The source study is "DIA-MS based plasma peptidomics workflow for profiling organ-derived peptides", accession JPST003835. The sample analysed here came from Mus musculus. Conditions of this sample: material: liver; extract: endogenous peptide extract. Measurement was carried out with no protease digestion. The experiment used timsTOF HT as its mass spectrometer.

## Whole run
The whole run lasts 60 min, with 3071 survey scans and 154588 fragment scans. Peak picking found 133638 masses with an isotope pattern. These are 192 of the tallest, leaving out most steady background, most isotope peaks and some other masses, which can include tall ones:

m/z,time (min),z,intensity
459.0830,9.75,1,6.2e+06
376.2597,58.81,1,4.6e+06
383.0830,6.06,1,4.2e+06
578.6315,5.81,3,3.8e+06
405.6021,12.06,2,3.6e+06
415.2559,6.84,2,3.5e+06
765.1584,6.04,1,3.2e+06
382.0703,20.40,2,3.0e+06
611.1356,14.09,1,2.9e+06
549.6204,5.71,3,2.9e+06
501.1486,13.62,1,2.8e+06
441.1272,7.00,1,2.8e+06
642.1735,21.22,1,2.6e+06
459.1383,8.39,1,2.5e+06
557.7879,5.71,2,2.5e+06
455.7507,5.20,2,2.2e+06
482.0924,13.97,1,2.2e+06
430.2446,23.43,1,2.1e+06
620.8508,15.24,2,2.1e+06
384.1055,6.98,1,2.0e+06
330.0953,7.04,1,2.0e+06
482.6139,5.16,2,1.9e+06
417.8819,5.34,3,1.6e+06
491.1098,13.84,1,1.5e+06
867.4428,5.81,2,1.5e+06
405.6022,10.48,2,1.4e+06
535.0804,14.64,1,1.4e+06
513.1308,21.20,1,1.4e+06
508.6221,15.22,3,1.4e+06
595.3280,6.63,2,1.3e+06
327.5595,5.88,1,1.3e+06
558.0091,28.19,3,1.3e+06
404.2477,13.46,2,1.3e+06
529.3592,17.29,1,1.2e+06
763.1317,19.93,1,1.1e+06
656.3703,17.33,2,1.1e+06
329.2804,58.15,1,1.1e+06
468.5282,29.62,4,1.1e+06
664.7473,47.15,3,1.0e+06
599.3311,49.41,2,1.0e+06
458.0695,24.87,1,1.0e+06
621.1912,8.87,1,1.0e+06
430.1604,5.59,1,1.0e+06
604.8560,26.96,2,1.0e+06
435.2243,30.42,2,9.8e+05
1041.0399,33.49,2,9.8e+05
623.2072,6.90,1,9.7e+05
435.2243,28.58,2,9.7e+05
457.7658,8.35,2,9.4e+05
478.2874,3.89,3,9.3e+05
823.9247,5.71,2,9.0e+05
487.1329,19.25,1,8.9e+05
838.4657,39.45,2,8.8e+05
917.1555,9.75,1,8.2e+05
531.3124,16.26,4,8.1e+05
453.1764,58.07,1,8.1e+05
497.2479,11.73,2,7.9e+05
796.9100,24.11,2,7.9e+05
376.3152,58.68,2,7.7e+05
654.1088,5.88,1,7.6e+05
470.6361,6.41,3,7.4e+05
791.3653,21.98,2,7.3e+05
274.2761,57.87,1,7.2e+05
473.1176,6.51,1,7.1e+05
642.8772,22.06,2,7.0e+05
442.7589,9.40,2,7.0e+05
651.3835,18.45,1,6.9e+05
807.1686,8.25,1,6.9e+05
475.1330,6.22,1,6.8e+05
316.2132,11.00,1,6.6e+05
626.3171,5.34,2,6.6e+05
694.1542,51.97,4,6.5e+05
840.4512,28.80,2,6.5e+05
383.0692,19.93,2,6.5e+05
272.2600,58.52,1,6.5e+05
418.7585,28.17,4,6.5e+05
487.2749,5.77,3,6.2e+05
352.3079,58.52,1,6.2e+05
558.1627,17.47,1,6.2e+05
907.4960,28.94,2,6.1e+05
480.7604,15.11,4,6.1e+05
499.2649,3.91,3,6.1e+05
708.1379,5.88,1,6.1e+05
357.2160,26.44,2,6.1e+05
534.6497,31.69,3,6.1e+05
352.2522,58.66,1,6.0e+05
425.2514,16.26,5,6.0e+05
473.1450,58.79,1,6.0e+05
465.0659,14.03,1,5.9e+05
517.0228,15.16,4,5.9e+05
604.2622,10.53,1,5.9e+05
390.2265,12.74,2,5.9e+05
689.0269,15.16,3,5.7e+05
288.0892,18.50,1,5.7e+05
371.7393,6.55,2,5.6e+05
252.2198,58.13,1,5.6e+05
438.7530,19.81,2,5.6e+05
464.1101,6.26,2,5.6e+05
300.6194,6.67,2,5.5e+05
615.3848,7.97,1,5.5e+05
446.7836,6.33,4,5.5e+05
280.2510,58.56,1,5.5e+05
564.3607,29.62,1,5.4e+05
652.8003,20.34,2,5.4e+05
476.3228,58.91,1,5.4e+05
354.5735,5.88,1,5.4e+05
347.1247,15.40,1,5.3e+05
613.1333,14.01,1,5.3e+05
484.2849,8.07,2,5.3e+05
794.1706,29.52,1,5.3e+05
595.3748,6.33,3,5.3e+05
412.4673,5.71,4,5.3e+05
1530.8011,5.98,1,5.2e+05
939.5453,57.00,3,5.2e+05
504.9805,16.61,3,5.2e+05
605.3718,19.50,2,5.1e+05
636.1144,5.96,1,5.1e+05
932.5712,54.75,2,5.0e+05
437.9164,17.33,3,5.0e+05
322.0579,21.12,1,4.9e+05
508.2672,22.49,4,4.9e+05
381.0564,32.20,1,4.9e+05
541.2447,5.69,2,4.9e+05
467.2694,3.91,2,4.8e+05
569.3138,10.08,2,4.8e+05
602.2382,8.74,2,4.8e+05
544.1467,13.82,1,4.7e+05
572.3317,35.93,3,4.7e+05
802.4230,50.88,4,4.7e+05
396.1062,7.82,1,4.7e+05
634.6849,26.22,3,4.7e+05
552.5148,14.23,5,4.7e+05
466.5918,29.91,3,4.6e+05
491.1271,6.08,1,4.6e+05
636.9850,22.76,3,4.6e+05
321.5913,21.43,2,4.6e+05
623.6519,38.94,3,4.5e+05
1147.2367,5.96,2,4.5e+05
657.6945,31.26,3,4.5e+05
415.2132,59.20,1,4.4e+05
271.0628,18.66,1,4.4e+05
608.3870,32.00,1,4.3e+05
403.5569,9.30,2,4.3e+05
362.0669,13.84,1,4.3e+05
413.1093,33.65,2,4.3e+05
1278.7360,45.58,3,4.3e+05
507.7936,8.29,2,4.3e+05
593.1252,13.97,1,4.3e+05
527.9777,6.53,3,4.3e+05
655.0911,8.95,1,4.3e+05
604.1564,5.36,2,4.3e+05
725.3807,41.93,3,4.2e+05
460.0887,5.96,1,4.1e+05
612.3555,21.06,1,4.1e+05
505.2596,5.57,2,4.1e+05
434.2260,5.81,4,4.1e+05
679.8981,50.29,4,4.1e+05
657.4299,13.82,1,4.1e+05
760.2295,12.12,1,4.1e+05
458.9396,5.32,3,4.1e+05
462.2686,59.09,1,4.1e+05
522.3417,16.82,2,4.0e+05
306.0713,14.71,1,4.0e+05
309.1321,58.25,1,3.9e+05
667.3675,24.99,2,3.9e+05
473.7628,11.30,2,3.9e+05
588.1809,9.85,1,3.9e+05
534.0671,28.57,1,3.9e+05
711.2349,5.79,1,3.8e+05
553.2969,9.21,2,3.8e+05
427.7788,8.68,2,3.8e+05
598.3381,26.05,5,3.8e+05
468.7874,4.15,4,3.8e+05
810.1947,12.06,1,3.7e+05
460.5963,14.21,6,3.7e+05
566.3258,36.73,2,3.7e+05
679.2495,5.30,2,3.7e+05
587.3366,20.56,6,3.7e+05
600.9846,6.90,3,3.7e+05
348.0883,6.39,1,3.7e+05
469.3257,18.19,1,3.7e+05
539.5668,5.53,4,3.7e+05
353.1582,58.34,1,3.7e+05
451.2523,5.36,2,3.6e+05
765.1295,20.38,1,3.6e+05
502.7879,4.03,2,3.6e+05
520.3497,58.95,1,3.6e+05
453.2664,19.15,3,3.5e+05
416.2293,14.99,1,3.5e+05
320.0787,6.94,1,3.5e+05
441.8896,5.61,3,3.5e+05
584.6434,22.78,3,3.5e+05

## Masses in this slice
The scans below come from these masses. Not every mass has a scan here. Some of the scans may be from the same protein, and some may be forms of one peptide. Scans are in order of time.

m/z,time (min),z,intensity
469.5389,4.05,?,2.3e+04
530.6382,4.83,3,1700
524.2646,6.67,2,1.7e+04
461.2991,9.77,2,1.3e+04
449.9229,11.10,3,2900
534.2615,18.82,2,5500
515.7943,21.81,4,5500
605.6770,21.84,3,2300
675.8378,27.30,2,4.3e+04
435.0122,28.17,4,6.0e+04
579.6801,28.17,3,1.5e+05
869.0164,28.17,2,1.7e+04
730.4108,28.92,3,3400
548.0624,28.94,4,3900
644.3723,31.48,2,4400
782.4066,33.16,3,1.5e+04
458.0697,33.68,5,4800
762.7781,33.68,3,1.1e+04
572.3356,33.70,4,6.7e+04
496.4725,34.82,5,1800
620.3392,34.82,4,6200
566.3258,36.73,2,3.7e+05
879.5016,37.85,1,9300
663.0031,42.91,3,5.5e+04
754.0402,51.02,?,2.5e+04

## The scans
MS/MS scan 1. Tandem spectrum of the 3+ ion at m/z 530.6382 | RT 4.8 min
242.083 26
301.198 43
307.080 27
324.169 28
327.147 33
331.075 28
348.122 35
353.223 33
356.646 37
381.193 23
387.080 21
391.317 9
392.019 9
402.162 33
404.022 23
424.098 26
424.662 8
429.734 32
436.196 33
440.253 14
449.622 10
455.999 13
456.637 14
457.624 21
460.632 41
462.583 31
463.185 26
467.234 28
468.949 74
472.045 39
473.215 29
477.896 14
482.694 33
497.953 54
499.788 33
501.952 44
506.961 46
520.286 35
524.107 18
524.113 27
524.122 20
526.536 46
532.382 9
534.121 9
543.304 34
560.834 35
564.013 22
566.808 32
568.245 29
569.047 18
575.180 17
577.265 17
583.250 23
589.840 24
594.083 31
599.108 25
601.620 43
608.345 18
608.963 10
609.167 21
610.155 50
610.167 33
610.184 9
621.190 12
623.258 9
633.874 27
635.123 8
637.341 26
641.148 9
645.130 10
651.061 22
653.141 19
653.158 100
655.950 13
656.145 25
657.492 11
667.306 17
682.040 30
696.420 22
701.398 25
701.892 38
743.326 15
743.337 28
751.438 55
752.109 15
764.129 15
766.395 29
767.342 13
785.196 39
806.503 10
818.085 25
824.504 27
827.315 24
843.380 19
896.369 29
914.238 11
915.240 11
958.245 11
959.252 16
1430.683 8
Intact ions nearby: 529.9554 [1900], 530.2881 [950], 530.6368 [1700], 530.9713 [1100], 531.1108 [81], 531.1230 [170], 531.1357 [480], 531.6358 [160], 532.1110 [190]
Interpretation: VSHGSAQVKGHGKKVA
How sure: very likely
Annotated peaks: {"b3": 324.169, "b4": 381.193, "y13++": 633.874, "b13++": 637.341, "b7": 667.306, "y7": 696.420, "b14++": 701.398, "b8": 766.395, "y8": 824.504}

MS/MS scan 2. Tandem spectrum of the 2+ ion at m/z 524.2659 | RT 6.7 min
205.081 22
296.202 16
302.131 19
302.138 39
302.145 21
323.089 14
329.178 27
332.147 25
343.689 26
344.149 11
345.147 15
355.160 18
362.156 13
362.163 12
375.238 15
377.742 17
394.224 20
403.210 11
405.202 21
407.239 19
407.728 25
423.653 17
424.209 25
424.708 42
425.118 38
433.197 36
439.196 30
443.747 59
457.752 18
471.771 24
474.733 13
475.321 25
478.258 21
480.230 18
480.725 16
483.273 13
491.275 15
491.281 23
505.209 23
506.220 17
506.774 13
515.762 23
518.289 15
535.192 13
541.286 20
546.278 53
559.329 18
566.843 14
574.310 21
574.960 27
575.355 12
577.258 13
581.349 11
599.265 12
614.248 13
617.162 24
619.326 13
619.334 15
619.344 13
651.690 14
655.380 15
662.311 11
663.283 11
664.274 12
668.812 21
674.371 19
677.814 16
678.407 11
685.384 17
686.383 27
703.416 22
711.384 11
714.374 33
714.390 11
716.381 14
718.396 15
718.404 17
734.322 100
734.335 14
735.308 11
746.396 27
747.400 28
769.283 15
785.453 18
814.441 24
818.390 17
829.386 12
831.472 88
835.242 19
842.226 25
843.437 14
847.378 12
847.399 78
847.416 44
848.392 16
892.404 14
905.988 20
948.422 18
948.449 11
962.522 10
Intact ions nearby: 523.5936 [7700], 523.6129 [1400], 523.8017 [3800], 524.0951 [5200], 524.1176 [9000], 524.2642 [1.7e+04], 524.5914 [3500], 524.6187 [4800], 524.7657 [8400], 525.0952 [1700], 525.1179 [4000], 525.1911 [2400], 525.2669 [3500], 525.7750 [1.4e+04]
Interpretation: VTLASHHPAD
How sure: near certain
Annotated peaks: {"y2": 205.081, "b3-H2O": 296.202, "y3": 302.131, "y6++": 332.147, "y8++": 424.209, "y4": 439.196, "b9++": 457.752, "y9++": 474.733, "y6": 663.283, "a7": 718.396, "y7": 734.322, "b7": 746.396, "y8-H2O": 829.386, "b8": 843.437, "y8": 847.399, "y9": 948.449}

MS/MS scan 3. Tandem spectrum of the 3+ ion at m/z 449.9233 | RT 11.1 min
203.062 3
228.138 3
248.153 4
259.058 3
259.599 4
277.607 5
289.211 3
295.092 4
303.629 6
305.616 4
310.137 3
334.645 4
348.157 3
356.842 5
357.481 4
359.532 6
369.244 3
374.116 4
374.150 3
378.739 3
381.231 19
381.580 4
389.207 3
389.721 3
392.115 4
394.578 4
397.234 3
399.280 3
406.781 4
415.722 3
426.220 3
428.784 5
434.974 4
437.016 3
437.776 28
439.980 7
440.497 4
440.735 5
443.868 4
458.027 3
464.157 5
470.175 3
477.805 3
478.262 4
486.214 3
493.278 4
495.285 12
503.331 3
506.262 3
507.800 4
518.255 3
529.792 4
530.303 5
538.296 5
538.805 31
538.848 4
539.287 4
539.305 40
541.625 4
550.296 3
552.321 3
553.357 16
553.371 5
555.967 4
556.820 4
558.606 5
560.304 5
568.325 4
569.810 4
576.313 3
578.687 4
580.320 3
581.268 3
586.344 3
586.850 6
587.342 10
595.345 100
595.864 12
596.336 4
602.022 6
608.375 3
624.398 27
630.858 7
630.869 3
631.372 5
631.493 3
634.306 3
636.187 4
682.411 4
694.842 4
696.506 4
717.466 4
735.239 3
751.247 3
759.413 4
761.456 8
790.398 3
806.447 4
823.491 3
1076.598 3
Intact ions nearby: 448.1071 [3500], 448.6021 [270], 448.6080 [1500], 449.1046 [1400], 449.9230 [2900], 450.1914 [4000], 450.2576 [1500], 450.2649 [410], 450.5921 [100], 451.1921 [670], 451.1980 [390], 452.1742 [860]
Interpretation: SALSDLHAHKLR
How sure: near certain
Annotated peaks: {"y6++": 381.231, "y10+++": 397.234, "y7++": 437.776, "y8++": 495.285, "y9-H2O++": 529.792, "y9++": 538.805, "y9++ 13C": 539.305, "y4": 553.357, "y10-H2O++": 586.344, "y10++": 595.345, "y5": 624.398, "y11++": 630.858, "y6": 761.456, "y9": 1076.598}

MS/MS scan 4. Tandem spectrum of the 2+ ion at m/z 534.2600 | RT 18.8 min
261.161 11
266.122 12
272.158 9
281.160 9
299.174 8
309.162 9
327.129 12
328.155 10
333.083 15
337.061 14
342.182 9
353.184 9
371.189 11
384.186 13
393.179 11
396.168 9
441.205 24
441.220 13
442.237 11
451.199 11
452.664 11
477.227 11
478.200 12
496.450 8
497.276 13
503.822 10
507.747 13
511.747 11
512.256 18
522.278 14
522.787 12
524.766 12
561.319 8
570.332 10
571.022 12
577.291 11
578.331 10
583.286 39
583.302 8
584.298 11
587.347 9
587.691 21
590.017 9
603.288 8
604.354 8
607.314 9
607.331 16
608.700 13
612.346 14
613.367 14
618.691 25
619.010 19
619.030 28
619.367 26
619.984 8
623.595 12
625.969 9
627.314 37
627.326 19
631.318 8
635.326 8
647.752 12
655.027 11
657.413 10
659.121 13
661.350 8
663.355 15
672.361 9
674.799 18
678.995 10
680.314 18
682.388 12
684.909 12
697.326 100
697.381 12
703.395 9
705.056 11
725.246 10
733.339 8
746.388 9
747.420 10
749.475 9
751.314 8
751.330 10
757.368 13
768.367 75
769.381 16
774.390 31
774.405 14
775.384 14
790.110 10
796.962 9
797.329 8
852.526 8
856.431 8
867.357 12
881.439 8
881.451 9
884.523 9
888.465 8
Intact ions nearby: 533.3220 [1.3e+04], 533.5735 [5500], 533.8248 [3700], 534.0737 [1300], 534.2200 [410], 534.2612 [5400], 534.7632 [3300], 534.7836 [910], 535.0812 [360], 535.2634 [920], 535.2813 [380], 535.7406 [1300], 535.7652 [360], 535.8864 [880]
Interpretation: DALANAAGHLD
How sure: near certain
Annotated peaks: {"a3": 272.158, "internal-LAN": 299.174, "b4-H2O": 353.184, "b4": 371.189, "y3": 384.186, "y4": 441.205, "y9++": 441.220, "y5": 512.256, "y6": 583.286, "b7": 627.314, "y7": 697.326, "y8-NH3": 751.330, "y8": 768.367, "y9": 881.451}

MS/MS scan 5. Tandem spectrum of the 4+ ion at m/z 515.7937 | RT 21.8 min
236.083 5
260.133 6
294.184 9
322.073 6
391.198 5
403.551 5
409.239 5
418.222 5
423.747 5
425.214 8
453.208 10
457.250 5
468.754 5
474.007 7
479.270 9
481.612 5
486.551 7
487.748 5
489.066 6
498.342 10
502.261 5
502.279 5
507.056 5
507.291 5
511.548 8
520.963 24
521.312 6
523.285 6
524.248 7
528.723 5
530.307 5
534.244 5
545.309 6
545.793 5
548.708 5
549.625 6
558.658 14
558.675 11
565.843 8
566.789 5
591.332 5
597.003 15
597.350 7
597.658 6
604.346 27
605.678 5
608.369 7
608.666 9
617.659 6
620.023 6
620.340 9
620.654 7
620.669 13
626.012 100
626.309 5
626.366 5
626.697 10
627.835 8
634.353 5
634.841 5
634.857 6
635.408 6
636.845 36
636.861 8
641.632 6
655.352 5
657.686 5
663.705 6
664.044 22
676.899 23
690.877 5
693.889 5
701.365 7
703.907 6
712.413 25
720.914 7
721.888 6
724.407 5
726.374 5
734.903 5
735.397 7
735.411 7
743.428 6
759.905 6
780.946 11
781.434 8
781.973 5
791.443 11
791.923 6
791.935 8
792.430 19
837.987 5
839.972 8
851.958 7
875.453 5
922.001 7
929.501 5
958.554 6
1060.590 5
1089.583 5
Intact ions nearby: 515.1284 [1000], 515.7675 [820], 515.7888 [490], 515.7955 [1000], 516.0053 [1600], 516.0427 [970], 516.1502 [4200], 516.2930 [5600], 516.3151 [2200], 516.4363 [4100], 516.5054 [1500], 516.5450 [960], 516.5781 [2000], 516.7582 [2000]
Interpretation: ALSDLHAHKLRVDPVNFK
How sure: near certain
Annotated peaks: {"y2": 294.184, "y3-NH3": 391.198, "internal-SDLH": 453.208, "y8-NH3++": 479.270, "y4": 507.291, "y13+++": 520.963, "y14+++": 558.658, "y15+++": 597.003, "y5": 604.346, "y10++": 608.369, "y16+++": 626.012, "y17+++": 663.705, "y11++": 676.899, "y6-H2O": 701.365, "y12-NH3++": 703.907, "y12++": 712.413, "y13++": 780.946, "y16-H2O++": 929.501}

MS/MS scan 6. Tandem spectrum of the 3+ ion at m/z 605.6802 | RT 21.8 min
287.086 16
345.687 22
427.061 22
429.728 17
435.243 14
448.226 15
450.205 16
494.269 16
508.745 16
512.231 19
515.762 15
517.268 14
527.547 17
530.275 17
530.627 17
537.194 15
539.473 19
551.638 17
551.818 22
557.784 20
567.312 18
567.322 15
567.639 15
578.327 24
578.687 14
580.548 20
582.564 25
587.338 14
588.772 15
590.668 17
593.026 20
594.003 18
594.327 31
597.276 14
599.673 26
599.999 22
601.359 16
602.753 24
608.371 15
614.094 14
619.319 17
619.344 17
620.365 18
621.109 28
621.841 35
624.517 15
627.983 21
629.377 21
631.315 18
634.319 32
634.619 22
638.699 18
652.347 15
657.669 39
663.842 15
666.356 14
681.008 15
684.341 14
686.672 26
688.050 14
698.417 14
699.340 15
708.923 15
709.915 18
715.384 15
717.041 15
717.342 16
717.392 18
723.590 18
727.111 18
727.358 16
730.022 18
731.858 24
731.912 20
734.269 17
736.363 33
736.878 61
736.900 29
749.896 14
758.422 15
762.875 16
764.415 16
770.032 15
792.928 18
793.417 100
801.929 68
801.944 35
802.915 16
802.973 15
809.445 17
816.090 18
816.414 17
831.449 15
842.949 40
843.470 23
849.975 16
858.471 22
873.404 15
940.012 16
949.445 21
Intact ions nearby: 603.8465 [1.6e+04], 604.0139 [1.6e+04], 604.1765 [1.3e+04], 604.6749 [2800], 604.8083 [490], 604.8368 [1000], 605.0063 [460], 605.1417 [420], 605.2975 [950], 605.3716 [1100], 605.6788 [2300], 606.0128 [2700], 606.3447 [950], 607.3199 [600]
Interpretation: VLSGEDKSNIKAAWGKI-[Amidated]
How sure: very likely
Annotated peaks: {"precursor-H2O+++": 599.673, "precursor-NH3+++": 599.999, "b12++": 621.841, "y14-NH3++": 749.896, "y14++": 758.422, "y15-H2O++": 792.928, "y15-NH3++": 793.417, "y15++": 801.929, "b8": 816.414, "b16++": 842.949, "y16-NH3++": 849.975, "y16++": 858.471}

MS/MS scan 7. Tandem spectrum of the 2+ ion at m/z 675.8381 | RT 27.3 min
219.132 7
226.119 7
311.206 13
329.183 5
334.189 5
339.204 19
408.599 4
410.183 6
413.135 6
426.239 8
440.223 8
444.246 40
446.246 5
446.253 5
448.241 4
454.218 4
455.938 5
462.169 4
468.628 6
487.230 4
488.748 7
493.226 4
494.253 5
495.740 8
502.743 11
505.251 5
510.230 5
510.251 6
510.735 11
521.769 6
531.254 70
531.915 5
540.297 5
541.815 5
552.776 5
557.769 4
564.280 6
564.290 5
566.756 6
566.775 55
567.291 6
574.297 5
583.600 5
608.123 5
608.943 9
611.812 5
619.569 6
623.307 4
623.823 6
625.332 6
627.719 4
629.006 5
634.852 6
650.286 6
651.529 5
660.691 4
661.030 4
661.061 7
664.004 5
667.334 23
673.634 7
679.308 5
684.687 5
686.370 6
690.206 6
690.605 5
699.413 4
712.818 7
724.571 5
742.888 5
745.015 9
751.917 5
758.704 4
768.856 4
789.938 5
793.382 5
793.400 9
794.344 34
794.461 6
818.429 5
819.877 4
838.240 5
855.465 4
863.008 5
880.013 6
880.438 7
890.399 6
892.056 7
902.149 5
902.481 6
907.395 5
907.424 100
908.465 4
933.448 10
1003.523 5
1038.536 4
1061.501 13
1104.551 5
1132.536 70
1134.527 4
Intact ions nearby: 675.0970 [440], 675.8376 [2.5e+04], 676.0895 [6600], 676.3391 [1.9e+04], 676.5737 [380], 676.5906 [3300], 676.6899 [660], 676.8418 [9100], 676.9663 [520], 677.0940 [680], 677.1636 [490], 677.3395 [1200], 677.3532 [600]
Interpretation: NAAGHLDDLPGALS
How sure: near certain
Annotated peaks: {"y2": 219.132, "internal-PGA": 226.119, "y4-H2O": 329.183, "internal-LPGA": 339.204, "y5-H2O": 426.239, "y5": 444.246, "b9++": 454.218, "b10++": 502.743, "b11++": 531.254, "b12-H2O++": 557.769, "b6": 564.290, "b12++": 566.775, "y12-H2O++": 574.297, "b13++": 623.307, "b7": 679.308, "b8": 794.344, "b9-NH3": 890.399, "b9": 907.424, "b11": 1061.501, "b12": 1132.536}

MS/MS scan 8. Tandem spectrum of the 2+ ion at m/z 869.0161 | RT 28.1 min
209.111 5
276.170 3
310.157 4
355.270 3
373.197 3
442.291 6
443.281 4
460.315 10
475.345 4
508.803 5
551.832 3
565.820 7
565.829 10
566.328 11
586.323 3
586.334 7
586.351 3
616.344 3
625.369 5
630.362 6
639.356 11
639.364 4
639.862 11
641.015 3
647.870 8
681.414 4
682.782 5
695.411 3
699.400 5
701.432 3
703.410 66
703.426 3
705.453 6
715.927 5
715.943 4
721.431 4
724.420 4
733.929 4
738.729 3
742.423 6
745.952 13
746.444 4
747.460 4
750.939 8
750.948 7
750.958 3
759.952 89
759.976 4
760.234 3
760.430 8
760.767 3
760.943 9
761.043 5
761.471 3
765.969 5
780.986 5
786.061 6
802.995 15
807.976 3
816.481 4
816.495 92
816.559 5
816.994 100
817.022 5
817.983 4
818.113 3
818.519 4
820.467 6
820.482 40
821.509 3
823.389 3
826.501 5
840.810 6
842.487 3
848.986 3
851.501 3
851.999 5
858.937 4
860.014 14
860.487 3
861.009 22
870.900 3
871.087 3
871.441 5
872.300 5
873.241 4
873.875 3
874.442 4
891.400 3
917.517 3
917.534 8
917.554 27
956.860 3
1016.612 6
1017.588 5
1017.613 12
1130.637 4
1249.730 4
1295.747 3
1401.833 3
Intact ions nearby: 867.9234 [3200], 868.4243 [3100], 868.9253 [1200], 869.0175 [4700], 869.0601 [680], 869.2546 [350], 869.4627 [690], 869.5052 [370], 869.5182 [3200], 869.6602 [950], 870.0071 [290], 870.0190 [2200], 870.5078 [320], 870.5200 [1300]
Interpretation: AHKLRVDPVNFKLLS
How sure: near certain
Annotated peaks: {"internal-FK": 276.170, "internal-KLL": 355.270, "y4-NH3": 443.281, "y4": 460.315, "b9++": 508.803, "b10++": 565.829, "y10++": 566.328, "internal-PVNFK": 586.334, "b11-H2O++": 630.362, "b11++": 639.356, "b11++ 13C": 639.862, "b12++": 703.410, "b6": 705.453, "y6": 721.431, "b13-H2O++": 750.948, "b13++": 759.952, "b14-NH3++": 807.976, "b14++": 816.495, "b14++ 13C": 816.994, "b7": 820.482, "precursor-H2O++": 860.014, "b8": 917.534, "y8": 917.554, "b9": 1016.612, "b10": 1130.637}

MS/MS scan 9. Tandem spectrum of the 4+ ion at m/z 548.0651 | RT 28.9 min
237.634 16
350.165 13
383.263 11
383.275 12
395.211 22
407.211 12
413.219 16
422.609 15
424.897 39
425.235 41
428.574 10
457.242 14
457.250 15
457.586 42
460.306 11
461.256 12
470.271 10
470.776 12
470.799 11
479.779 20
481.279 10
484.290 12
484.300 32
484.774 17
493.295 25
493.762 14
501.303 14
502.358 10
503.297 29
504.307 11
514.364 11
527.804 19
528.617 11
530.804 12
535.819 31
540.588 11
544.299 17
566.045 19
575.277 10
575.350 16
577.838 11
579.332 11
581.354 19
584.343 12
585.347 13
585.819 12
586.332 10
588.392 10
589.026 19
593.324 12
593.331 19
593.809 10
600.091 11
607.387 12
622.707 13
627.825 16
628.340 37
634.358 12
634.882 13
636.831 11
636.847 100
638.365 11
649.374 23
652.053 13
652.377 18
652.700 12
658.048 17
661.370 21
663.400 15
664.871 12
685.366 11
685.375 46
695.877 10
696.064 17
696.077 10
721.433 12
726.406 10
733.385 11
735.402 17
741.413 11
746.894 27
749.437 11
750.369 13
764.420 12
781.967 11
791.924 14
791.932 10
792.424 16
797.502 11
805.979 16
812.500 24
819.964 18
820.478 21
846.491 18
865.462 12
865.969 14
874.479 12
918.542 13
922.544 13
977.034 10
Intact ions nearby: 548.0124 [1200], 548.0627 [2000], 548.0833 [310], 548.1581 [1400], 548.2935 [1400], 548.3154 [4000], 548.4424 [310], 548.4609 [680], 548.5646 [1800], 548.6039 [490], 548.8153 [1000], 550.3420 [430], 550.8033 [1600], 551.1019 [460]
Compared with scan 8, the neutral mass is about 452.21 Da heavier. Shared peaks include that scan's y4 and y6. Moved by the same mass, divided by the ion's charge: scan 8's b10++ to 791.924 (b14++ here), b11++ to 865.462 (b15++ here).
Interpretation: SDLHAHKLRVDPVNFKLLS
How sure: very likely
Annotated peaks: {"b7++": 395.211, "b11+++": 424.897, "b11+++ 13C": 425.235, "b12+++": 457.250, "y4": 460.306, "b10++": 579.332, "y5": 607.387, "b11-NH3++": 628.340, "b11++": 636.847, "b12++": 685.366, "y6": 721.433, "b14++": 791.924, "b14++ 13C": 792.424, "y7": 820.478, "b15++": 865.462, "b15++ 13C": 865.969, "b17-H2O++": 977.034}

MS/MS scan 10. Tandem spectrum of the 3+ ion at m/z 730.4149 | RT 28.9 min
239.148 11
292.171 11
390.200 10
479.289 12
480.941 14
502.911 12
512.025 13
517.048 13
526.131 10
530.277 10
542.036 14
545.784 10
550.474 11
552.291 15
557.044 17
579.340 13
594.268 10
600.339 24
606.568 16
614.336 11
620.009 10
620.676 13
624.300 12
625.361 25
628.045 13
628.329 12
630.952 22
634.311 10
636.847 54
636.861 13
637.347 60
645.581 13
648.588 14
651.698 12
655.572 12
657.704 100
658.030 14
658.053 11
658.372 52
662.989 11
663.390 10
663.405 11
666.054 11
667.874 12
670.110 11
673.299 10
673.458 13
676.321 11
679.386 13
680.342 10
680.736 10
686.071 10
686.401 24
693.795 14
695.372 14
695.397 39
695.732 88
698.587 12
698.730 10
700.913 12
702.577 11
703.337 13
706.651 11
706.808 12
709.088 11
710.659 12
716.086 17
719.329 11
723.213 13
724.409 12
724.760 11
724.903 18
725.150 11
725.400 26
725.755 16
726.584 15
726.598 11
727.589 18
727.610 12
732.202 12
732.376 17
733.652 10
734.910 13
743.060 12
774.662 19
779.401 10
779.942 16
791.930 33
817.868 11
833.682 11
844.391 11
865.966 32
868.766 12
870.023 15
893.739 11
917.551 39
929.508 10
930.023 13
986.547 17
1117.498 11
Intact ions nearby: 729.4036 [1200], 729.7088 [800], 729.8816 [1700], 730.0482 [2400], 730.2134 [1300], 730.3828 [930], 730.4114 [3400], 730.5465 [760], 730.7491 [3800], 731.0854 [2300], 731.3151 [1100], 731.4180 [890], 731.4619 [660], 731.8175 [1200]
The same neutral mass as scan 9, in a different charge state and at about the same time. The peaks in common include scan 9's b10++, b11++ and b14++.
Interpretation: SDLHAHKLRVDPVNFKLLS
How sure: very likely
Annotated peaks: {"b10++": 579.340, "b11-NH3++": 628.329, "b11++": 636.847, "b11++ 13C": 637.347, "y12++": 700.913, "precursor-H2O+++": 724.409, "b13++": 734.910, "b14++": 791.930, "y8": 917.551, "b16++": 929.508}

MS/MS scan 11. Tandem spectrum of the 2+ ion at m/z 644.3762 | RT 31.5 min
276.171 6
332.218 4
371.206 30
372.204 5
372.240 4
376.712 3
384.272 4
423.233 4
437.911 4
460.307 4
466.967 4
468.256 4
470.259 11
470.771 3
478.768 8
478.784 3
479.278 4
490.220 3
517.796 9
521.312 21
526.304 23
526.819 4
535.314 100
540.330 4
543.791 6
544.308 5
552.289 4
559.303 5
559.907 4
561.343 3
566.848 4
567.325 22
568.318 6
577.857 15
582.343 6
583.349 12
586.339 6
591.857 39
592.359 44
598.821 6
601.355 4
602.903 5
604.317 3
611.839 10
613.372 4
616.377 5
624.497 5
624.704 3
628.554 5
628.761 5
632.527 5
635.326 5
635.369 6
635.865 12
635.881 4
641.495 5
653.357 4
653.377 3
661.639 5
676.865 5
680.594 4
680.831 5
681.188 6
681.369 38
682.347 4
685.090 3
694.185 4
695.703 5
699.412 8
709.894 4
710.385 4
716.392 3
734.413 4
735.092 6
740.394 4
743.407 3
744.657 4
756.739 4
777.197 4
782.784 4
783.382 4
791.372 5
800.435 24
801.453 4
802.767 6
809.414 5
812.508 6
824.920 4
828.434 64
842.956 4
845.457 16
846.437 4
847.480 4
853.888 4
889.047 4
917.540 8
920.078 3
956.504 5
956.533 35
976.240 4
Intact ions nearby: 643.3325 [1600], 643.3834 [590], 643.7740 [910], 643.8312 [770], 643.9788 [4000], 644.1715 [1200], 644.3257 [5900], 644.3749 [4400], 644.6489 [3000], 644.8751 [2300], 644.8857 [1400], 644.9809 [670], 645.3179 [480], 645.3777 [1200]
Against scan 8, this peptide measures about 449.28 Da lighter. The peaks in common include scan 8's y4 and y8. Shifted by that mass, divided by the ion's charge: that scan's b7 to 371.206 (b3 here), b8 to 468.256 (b4 here), b9 to 567.325 (b5 here), b10 to 681.369 (b6 here), b12++ to 478.768 (b8++ here).
Interpretation: RVDPVNFKLLS
How sure: near certain
Annotated peaks: {"internal-FK": 276.171, "y3": 332.218, "b3": 371.206, "y4": 460.307, "b4": 468.256, "b8-NH3++": 470.259, "b8++": 478.768, "b9-H2O++": 526.304, "b9++": 535.314, "b5": 567.325, "b10-NH3++": 583.349, "internal-PVNFK": 586.339, "b10++": 591.857, "b10++ 13C": 592.359, "precursor-H2O++": 635.369, "precursor-NH3++": 635.865, "a6": 653.377, "b6": 681.369, "b7": 828.434, "y8": 917.540, "b8": 956.533}

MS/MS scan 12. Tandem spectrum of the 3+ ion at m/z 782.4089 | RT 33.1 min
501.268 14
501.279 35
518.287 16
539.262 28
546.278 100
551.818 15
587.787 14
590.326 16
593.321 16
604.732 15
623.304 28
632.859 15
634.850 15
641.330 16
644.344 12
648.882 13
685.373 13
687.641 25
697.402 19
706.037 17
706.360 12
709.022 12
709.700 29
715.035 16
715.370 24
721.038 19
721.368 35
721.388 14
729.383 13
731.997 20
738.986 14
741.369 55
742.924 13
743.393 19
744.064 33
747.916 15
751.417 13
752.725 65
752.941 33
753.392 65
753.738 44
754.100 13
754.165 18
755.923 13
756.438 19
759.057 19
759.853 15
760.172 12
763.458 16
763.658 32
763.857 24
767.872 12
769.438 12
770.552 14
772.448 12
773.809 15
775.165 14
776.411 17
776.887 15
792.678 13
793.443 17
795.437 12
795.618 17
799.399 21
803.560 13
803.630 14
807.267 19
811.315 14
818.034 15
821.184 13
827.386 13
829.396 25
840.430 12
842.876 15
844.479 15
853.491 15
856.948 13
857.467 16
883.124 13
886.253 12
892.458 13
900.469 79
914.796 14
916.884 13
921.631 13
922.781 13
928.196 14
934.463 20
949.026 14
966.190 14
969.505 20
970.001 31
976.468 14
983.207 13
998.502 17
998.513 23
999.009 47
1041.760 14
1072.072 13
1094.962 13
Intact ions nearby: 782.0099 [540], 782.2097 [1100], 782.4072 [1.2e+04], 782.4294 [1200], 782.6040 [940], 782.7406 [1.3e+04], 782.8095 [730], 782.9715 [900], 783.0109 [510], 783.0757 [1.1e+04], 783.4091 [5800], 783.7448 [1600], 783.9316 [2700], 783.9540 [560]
Interpretation: LASHHPADFTPAVHASLDKFLA
How sure: toss-up
Close rivals: LASHHPADFTPAVHASLDKFIA [toss-up]
Annotated peaks under the best match: {"y9++": 501.279, "a5": 518.287, "b10++": 539.262, "b5": 546.278, "b11++": 587.787, "y5": 593.321, "b12++": 623.304, "y12++": 634.850, "y13++": 685.373, "b14++": 741.369, "b15-H2O++": 767.872, "precursor-H2O+++": 776.411, "b15++": 776.887, "y7": 793.443, "b8": 829.396, "y17++": 900.469, "b18++": 934.463, "b9": 976.468, "b19++": 998.502}

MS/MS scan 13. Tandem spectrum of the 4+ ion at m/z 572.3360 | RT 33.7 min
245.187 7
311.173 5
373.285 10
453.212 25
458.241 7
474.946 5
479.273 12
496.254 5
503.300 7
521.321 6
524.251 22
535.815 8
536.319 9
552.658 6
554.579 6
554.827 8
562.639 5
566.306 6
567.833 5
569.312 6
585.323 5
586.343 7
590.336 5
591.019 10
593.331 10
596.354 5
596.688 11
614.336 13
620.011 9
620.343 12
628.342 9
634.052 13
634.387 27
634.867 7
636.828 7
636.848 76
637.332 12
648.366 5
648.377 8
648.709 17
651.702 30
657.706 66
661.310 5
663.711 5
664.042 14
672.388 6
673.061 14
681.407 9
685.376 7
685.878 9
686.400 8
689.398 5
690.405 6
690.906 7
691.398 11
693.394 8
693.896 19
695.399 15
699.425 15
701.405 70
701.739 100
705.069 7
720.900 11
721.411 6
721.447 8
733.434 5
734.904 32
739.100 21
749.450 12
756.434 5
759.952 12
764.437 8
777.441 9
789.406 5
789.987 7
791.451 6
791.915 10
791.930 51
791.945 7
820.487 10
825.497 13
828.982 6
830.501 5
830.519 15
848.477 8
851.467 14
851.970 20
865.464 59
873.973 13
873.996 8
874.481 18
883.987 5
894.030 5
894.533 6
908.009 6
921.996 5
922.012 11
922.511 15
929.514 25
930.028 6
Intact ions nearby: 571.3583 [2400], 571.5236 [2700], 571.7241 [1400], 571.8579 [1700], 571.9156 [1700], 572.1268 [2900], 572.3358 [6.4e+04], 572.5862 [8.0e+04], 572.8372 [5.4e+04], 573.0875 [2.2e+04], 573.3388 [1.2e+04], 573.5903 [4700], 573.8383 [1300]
Relative to scan 5, this peptide measures about 226.17 Da heavier. Moved by the same mass, divided by the ion's charge: scan 5's y5 to 830.519 (y7 here), y10++ to 721.447 (y12++ here), y11++ to 789.987 (y13++ here), y12++ to 825.497 (y14++ here), y13++ to 894.030 (y15++ here).
Interpretation: ALSDLHAHKLRVDPVNFKLL
How sure: near certain
Annotated peaks: {"y2": 245.187, "y3": 373.285, "y19++++": 554.579, "y19++++ 13C": 554.827, "precursor-H2O++++": 567.833, "y15+++": 596.354, "y15+++ 13C": 596.688, "y16+++": 634.052, "y5": 634.387, "b6": 637.332, "y17+++": 672.388, "y18+++": 701.405, "y18+++ 13C": 701.739, "y12++": 721.447, "y19+++": 739.100, "b14++": 777.441, "y13++": 789.987, "y14++": 825.497, "y7": 830.519, "b16++": 883.987, "y15++": 894.030, "y15++ 13C": 894.533}

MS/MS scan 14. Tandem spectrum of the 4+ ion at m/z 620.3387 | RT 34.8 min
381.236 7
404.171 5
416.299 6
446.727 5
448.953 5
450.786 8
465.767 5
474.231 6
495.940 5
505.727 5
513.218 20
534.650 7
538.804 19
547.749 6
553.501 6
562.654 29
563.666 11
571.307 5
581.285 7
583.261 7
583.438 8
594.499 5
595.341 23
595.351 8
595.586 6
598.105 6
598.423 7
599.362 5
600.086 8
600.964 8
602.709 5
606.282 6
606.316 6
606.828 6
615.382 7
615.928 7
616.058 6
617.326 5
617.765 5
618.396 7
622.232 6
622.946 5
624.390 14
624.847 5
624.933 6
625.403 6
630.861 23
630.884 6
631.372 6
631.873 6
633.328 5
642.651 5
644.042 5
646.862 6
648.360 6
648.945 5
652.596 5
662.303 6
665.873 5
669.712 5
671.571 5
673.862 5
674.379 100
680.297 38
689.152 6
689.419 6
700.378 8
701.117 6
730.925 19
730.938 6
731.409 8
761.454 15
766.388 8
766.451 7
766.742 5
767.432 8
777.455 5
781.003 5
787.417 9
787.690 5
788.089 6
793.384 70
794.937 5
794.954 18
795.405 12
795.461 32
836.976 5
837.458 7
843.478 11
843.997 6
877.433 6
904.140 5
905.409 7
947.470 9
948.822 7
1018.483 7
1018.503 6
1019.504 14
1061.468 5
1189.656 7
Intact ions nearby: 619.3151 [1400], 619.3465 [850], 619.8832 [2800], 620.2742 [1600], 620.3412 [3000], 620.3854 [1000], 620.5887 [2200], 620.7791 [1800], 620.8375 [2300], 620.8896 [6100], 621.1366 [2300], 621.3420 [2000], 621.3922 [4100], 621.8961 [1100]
Compared with scan 3, this peptide measures about 1130.58 Da heavier. The peaks in common include that scan's y5, y6, y6++, y9++, y10++ and y11++.
Interpretation: AAGHLDDLPGALSALSDLHAHKLR
How sure: near certain
Annotated peaks: {"y6++": 381.236, "y3": 416.299, "b10++": 474.231, "y9++": 538.804, "y16+++": 562.654, "y10++": 595.341, "y5": 624.390, "y11++": 630.861, "b20+++": 642.651, "y12-NH3++": 665.873, "y12++": 674.379, "b7": 680.297, "y13++": 730.925, "y6": 761.454, "y14++": 766.451, "b8": 793.384, "y15++": 794.954, "y15++ 13C": 795.461, "y16++": 843.478, "b10": 947.470, "b11": 1018.503}

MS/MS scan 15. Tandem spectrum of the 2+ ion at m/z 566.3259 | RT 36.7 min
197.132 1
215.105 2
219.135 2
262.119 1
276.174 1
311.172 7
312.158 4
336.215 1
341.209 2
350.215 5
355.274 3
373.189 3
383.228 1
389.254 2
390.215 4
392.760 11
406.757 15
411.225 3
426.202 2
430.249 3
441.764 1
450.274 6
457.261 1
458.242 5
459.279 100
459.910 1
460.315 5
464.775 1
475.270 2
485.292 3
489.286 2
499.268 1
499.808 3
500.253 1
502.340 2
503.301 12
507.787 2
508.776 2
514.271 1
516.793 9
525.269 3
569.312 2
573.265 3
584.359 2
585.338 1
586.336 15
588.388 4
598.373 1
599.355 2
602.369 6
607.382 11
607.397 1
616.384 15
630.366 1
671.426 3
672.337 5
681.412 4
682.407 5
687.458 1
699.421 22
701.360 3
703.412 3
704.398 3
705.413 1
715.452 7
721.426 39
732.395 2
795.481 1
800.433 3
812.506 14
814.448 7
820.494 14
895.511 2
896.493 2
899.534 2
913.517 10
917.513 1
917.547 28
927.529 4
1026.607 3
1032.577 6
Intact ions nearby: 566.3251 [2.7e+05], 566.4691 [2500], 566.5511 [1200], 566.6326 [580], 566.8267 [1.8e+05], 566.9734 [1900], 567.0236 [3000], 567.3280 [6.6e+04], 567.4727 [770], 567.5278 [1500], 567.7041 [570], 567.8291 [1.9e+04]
Against scan 11, the neutral mass is about 156.10 Da lighter. The peaks in common include scan 11's y4 and y8. Shifted by that mass: that scan's b3 to 215.105 (b2 here), b4 to 312.158 (b3 here), b5 to 411.225 (b4 here), b6 to 525.269 (b5 here), b7 to 672.337 (b6 here).
Interpretation: VDPVNFKLLS
How sure: near certain
Annotated peaks: {"b2": 215.105, "y2": 219.135, "internal-NF": 262.119, "internal-FK": 276.174, "internal-PVN": 311.172, "b3": 312.158, "internal-KLL": 355.274, "a4": 383.228, "internal-FKL": 389.254, "internal-NFK": 390.215, "b4": 411.225, "internal-DPVN": 426.202, "y8-H2O++": 450.274, "b8++": 457.261, "internal-PVNF": 458.242, "y8++": 459.279, "y4": 460.315, "internal-VNFK": 489.286, "internal-FKLL": 502.340, "internal-NFKL": 503.301, "y9-H2O++": 507.787, "y9++": 516.793, "b5": 525.269, "internal-PVNFK": 586.336, "y5": 607.382, "b6": 672.337, "internal-PVNFKL": 699.421, "y6-H2O": 703.412, "y6-NH3": 704.398, "y6": 721.426, "b7": 800.433, "y7": 820.494, "b8-H2O": 895.511, "b8-NH3": 896.493, "y8-H2O": 899.534, "b8": 913.517, "y8": 917.547, "b9": 1026.607, "y9": 1032.577}

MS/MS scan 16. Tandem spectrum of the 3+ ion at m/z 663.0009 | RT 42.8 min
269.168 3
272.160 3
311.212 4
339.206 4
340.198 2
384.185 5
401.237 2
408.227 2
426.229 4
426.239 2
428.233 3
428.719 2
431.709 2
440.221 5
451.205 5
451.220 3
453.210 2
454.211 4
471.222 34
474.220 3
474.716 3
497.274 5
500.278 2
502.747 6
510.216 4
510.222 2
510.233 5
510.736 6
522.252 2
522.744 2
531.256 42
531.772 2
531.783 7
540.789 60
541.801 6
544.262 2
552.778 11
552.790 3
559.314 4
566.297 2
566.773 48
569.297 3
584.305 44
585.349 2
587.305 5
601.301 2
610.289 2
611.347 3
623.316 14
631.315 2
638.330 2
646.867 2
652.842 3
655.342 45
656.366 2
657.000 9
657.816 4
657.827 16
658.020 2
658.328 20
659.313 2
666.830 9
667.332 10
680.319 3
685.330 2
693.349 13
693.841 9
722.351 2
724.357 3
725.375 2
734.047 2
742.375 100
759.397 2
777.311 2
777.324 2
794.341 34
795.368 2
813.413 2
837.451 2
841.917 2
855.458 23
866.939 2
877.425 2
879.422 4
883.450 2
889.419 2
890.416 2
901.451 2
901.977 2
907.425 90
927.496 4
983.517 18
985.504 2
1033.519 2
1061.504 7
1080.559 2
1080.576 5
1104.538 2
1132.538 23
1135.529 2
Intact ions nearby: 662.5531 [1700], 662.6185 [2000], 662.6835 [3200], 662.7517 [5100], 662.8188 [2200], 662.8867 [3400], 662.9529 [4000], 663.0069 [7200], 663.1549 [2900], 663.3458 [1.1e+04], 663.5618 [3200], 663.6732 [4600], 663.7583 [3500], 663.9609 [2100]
Against scan 7, this peptide measures about 636.32 Da heavier. The peaks in common include that scan's b8, b9, b10++, b11, b11++, b12, b12++ and b13++. Shifted by that mass: that scan's y2 to 855.458 (y8 here), y5 to 1080.576 (y11 here).
Interpretation: NAAGHLDDLPGALSALSDLH
How sure: near certain
Annotated peaks: {"internal-ALS": 272.160, "internal-LPGA": 339.206, "y3": 384.185, "y8++": 428.233, "b5": 451.205, "y4-H2O": 453.210, "y4": 471.222, "internal-PGALSA": 497.274, "b10++": 502.747, "b11-H2O++": 522.252, "b11-NH3++": 522.744, "b11++": 531.256, "y11-H2O++": 531.783, "y11++": 540.789, "y5-H2O": 566.297, "b12++": 566.773, "y5": 584.305, "b13++": 623.316, "y6": 655.342, "precursor-H2O+++": 657.000, "b14-H2O++": 657.827, "b14-H2O++ 13C": 658.328, "b14++": 666.830, "b14++ 13C": 667.332, "b15-H2O++": 693.349, "b15-NH3++": 693.841, "y7-H2O": 724.357, "y7": 742.375, "b8-NH3": 777.311, "b8": 794.341, "y8-H2O": 837.451, "y8": 855.458, "b9-H2O": 889.419, "b9-H2O 13C": 890.416, "y18++": 901.451, "b9": 907.425, "y10": 983.517, "b11": 1061.504, "y11": 1080.576, "a12": 1104.538, "b12": 1132.538}

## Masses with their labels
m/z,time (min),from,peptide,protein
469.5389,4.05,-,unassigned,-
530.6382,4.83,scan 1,VSHGSAQVKGHGKKVA,Hba (or a close relative)
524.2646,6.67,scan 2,VTLASHHPAD,Hba (or a close relative)
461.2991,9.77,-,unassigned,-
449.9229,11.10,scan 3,SALSDLHAHKLR,Hba (or a close relative)
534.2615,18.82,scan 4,DALANAAGHLD,a variant or close relative of Hba
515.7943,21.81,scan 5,ALSDLHAHKLRVDPVNFK,Hba (or a close relative)
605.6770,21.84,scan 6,VLSGEDKSNIKAAWGKI-[Amidated],Hba (or a close relative)
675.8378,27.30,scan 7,NAAGHLDDLPGALS,a variant or close relative of Hba
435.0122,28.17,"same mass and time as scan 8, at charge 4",AHKLRVDPVNFKLLS,Hba (or a close relative)
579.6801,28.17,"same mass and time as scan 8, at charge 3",AHKLRVDPVNFKLLS,Hba (or a close relative)
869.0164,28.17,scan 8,AHKLRVDPVNFKLLS,Hba (or a close relative)
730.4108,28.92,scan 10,SDLHAHKLRVDPVNFKLLS,Hba (or a close relative)
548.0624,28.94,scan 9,SDLHAHKLRVDPVNFKLLS,Hba (or a close relative)
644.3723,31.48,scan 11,RVDPVNFKLLS,Hba (or a close relative)
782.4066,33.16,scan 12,LASHHPADFTPAVHASLDKFLA (I or L uncertain),Hba (or a close relative)
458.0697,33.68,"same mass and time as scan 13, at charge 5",ALSDLHAHKLRVDPVNFKLL,Hba (or a close relative)
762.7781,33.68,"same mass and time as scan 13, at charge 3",ALSDLHAHKLRVDPVNFKLL,Hba (or a close relative)
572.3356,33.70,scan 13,ALSDLHAHKLRVDPVNFKLL,Hba (or a close relative)
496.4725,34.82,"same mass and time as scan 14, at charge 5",AAGHLDDLPGALSALSDLHAHKLR,Hba (or a close relative)
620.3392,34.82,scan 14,AAGHLDDLPGALSALSDLHAHKLR,Hba (or a close relative)
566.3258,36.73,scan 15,VDPVNFKLLS,Hba (or a close relative)
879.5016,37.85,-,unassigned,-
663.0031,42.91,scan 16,NAAGHLDDLPGALSALSDLH,a variant or close relative of Hba
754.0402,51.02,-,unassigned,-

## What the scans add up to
- Scans 1, 2, 3, 4, 5, 6, 7, 8, 9, 10, 11, 12, 13, 14, 15 and 16: 15 peptides of Hemoglobin subunit alpha (Hba, P01942) or of its close relatives.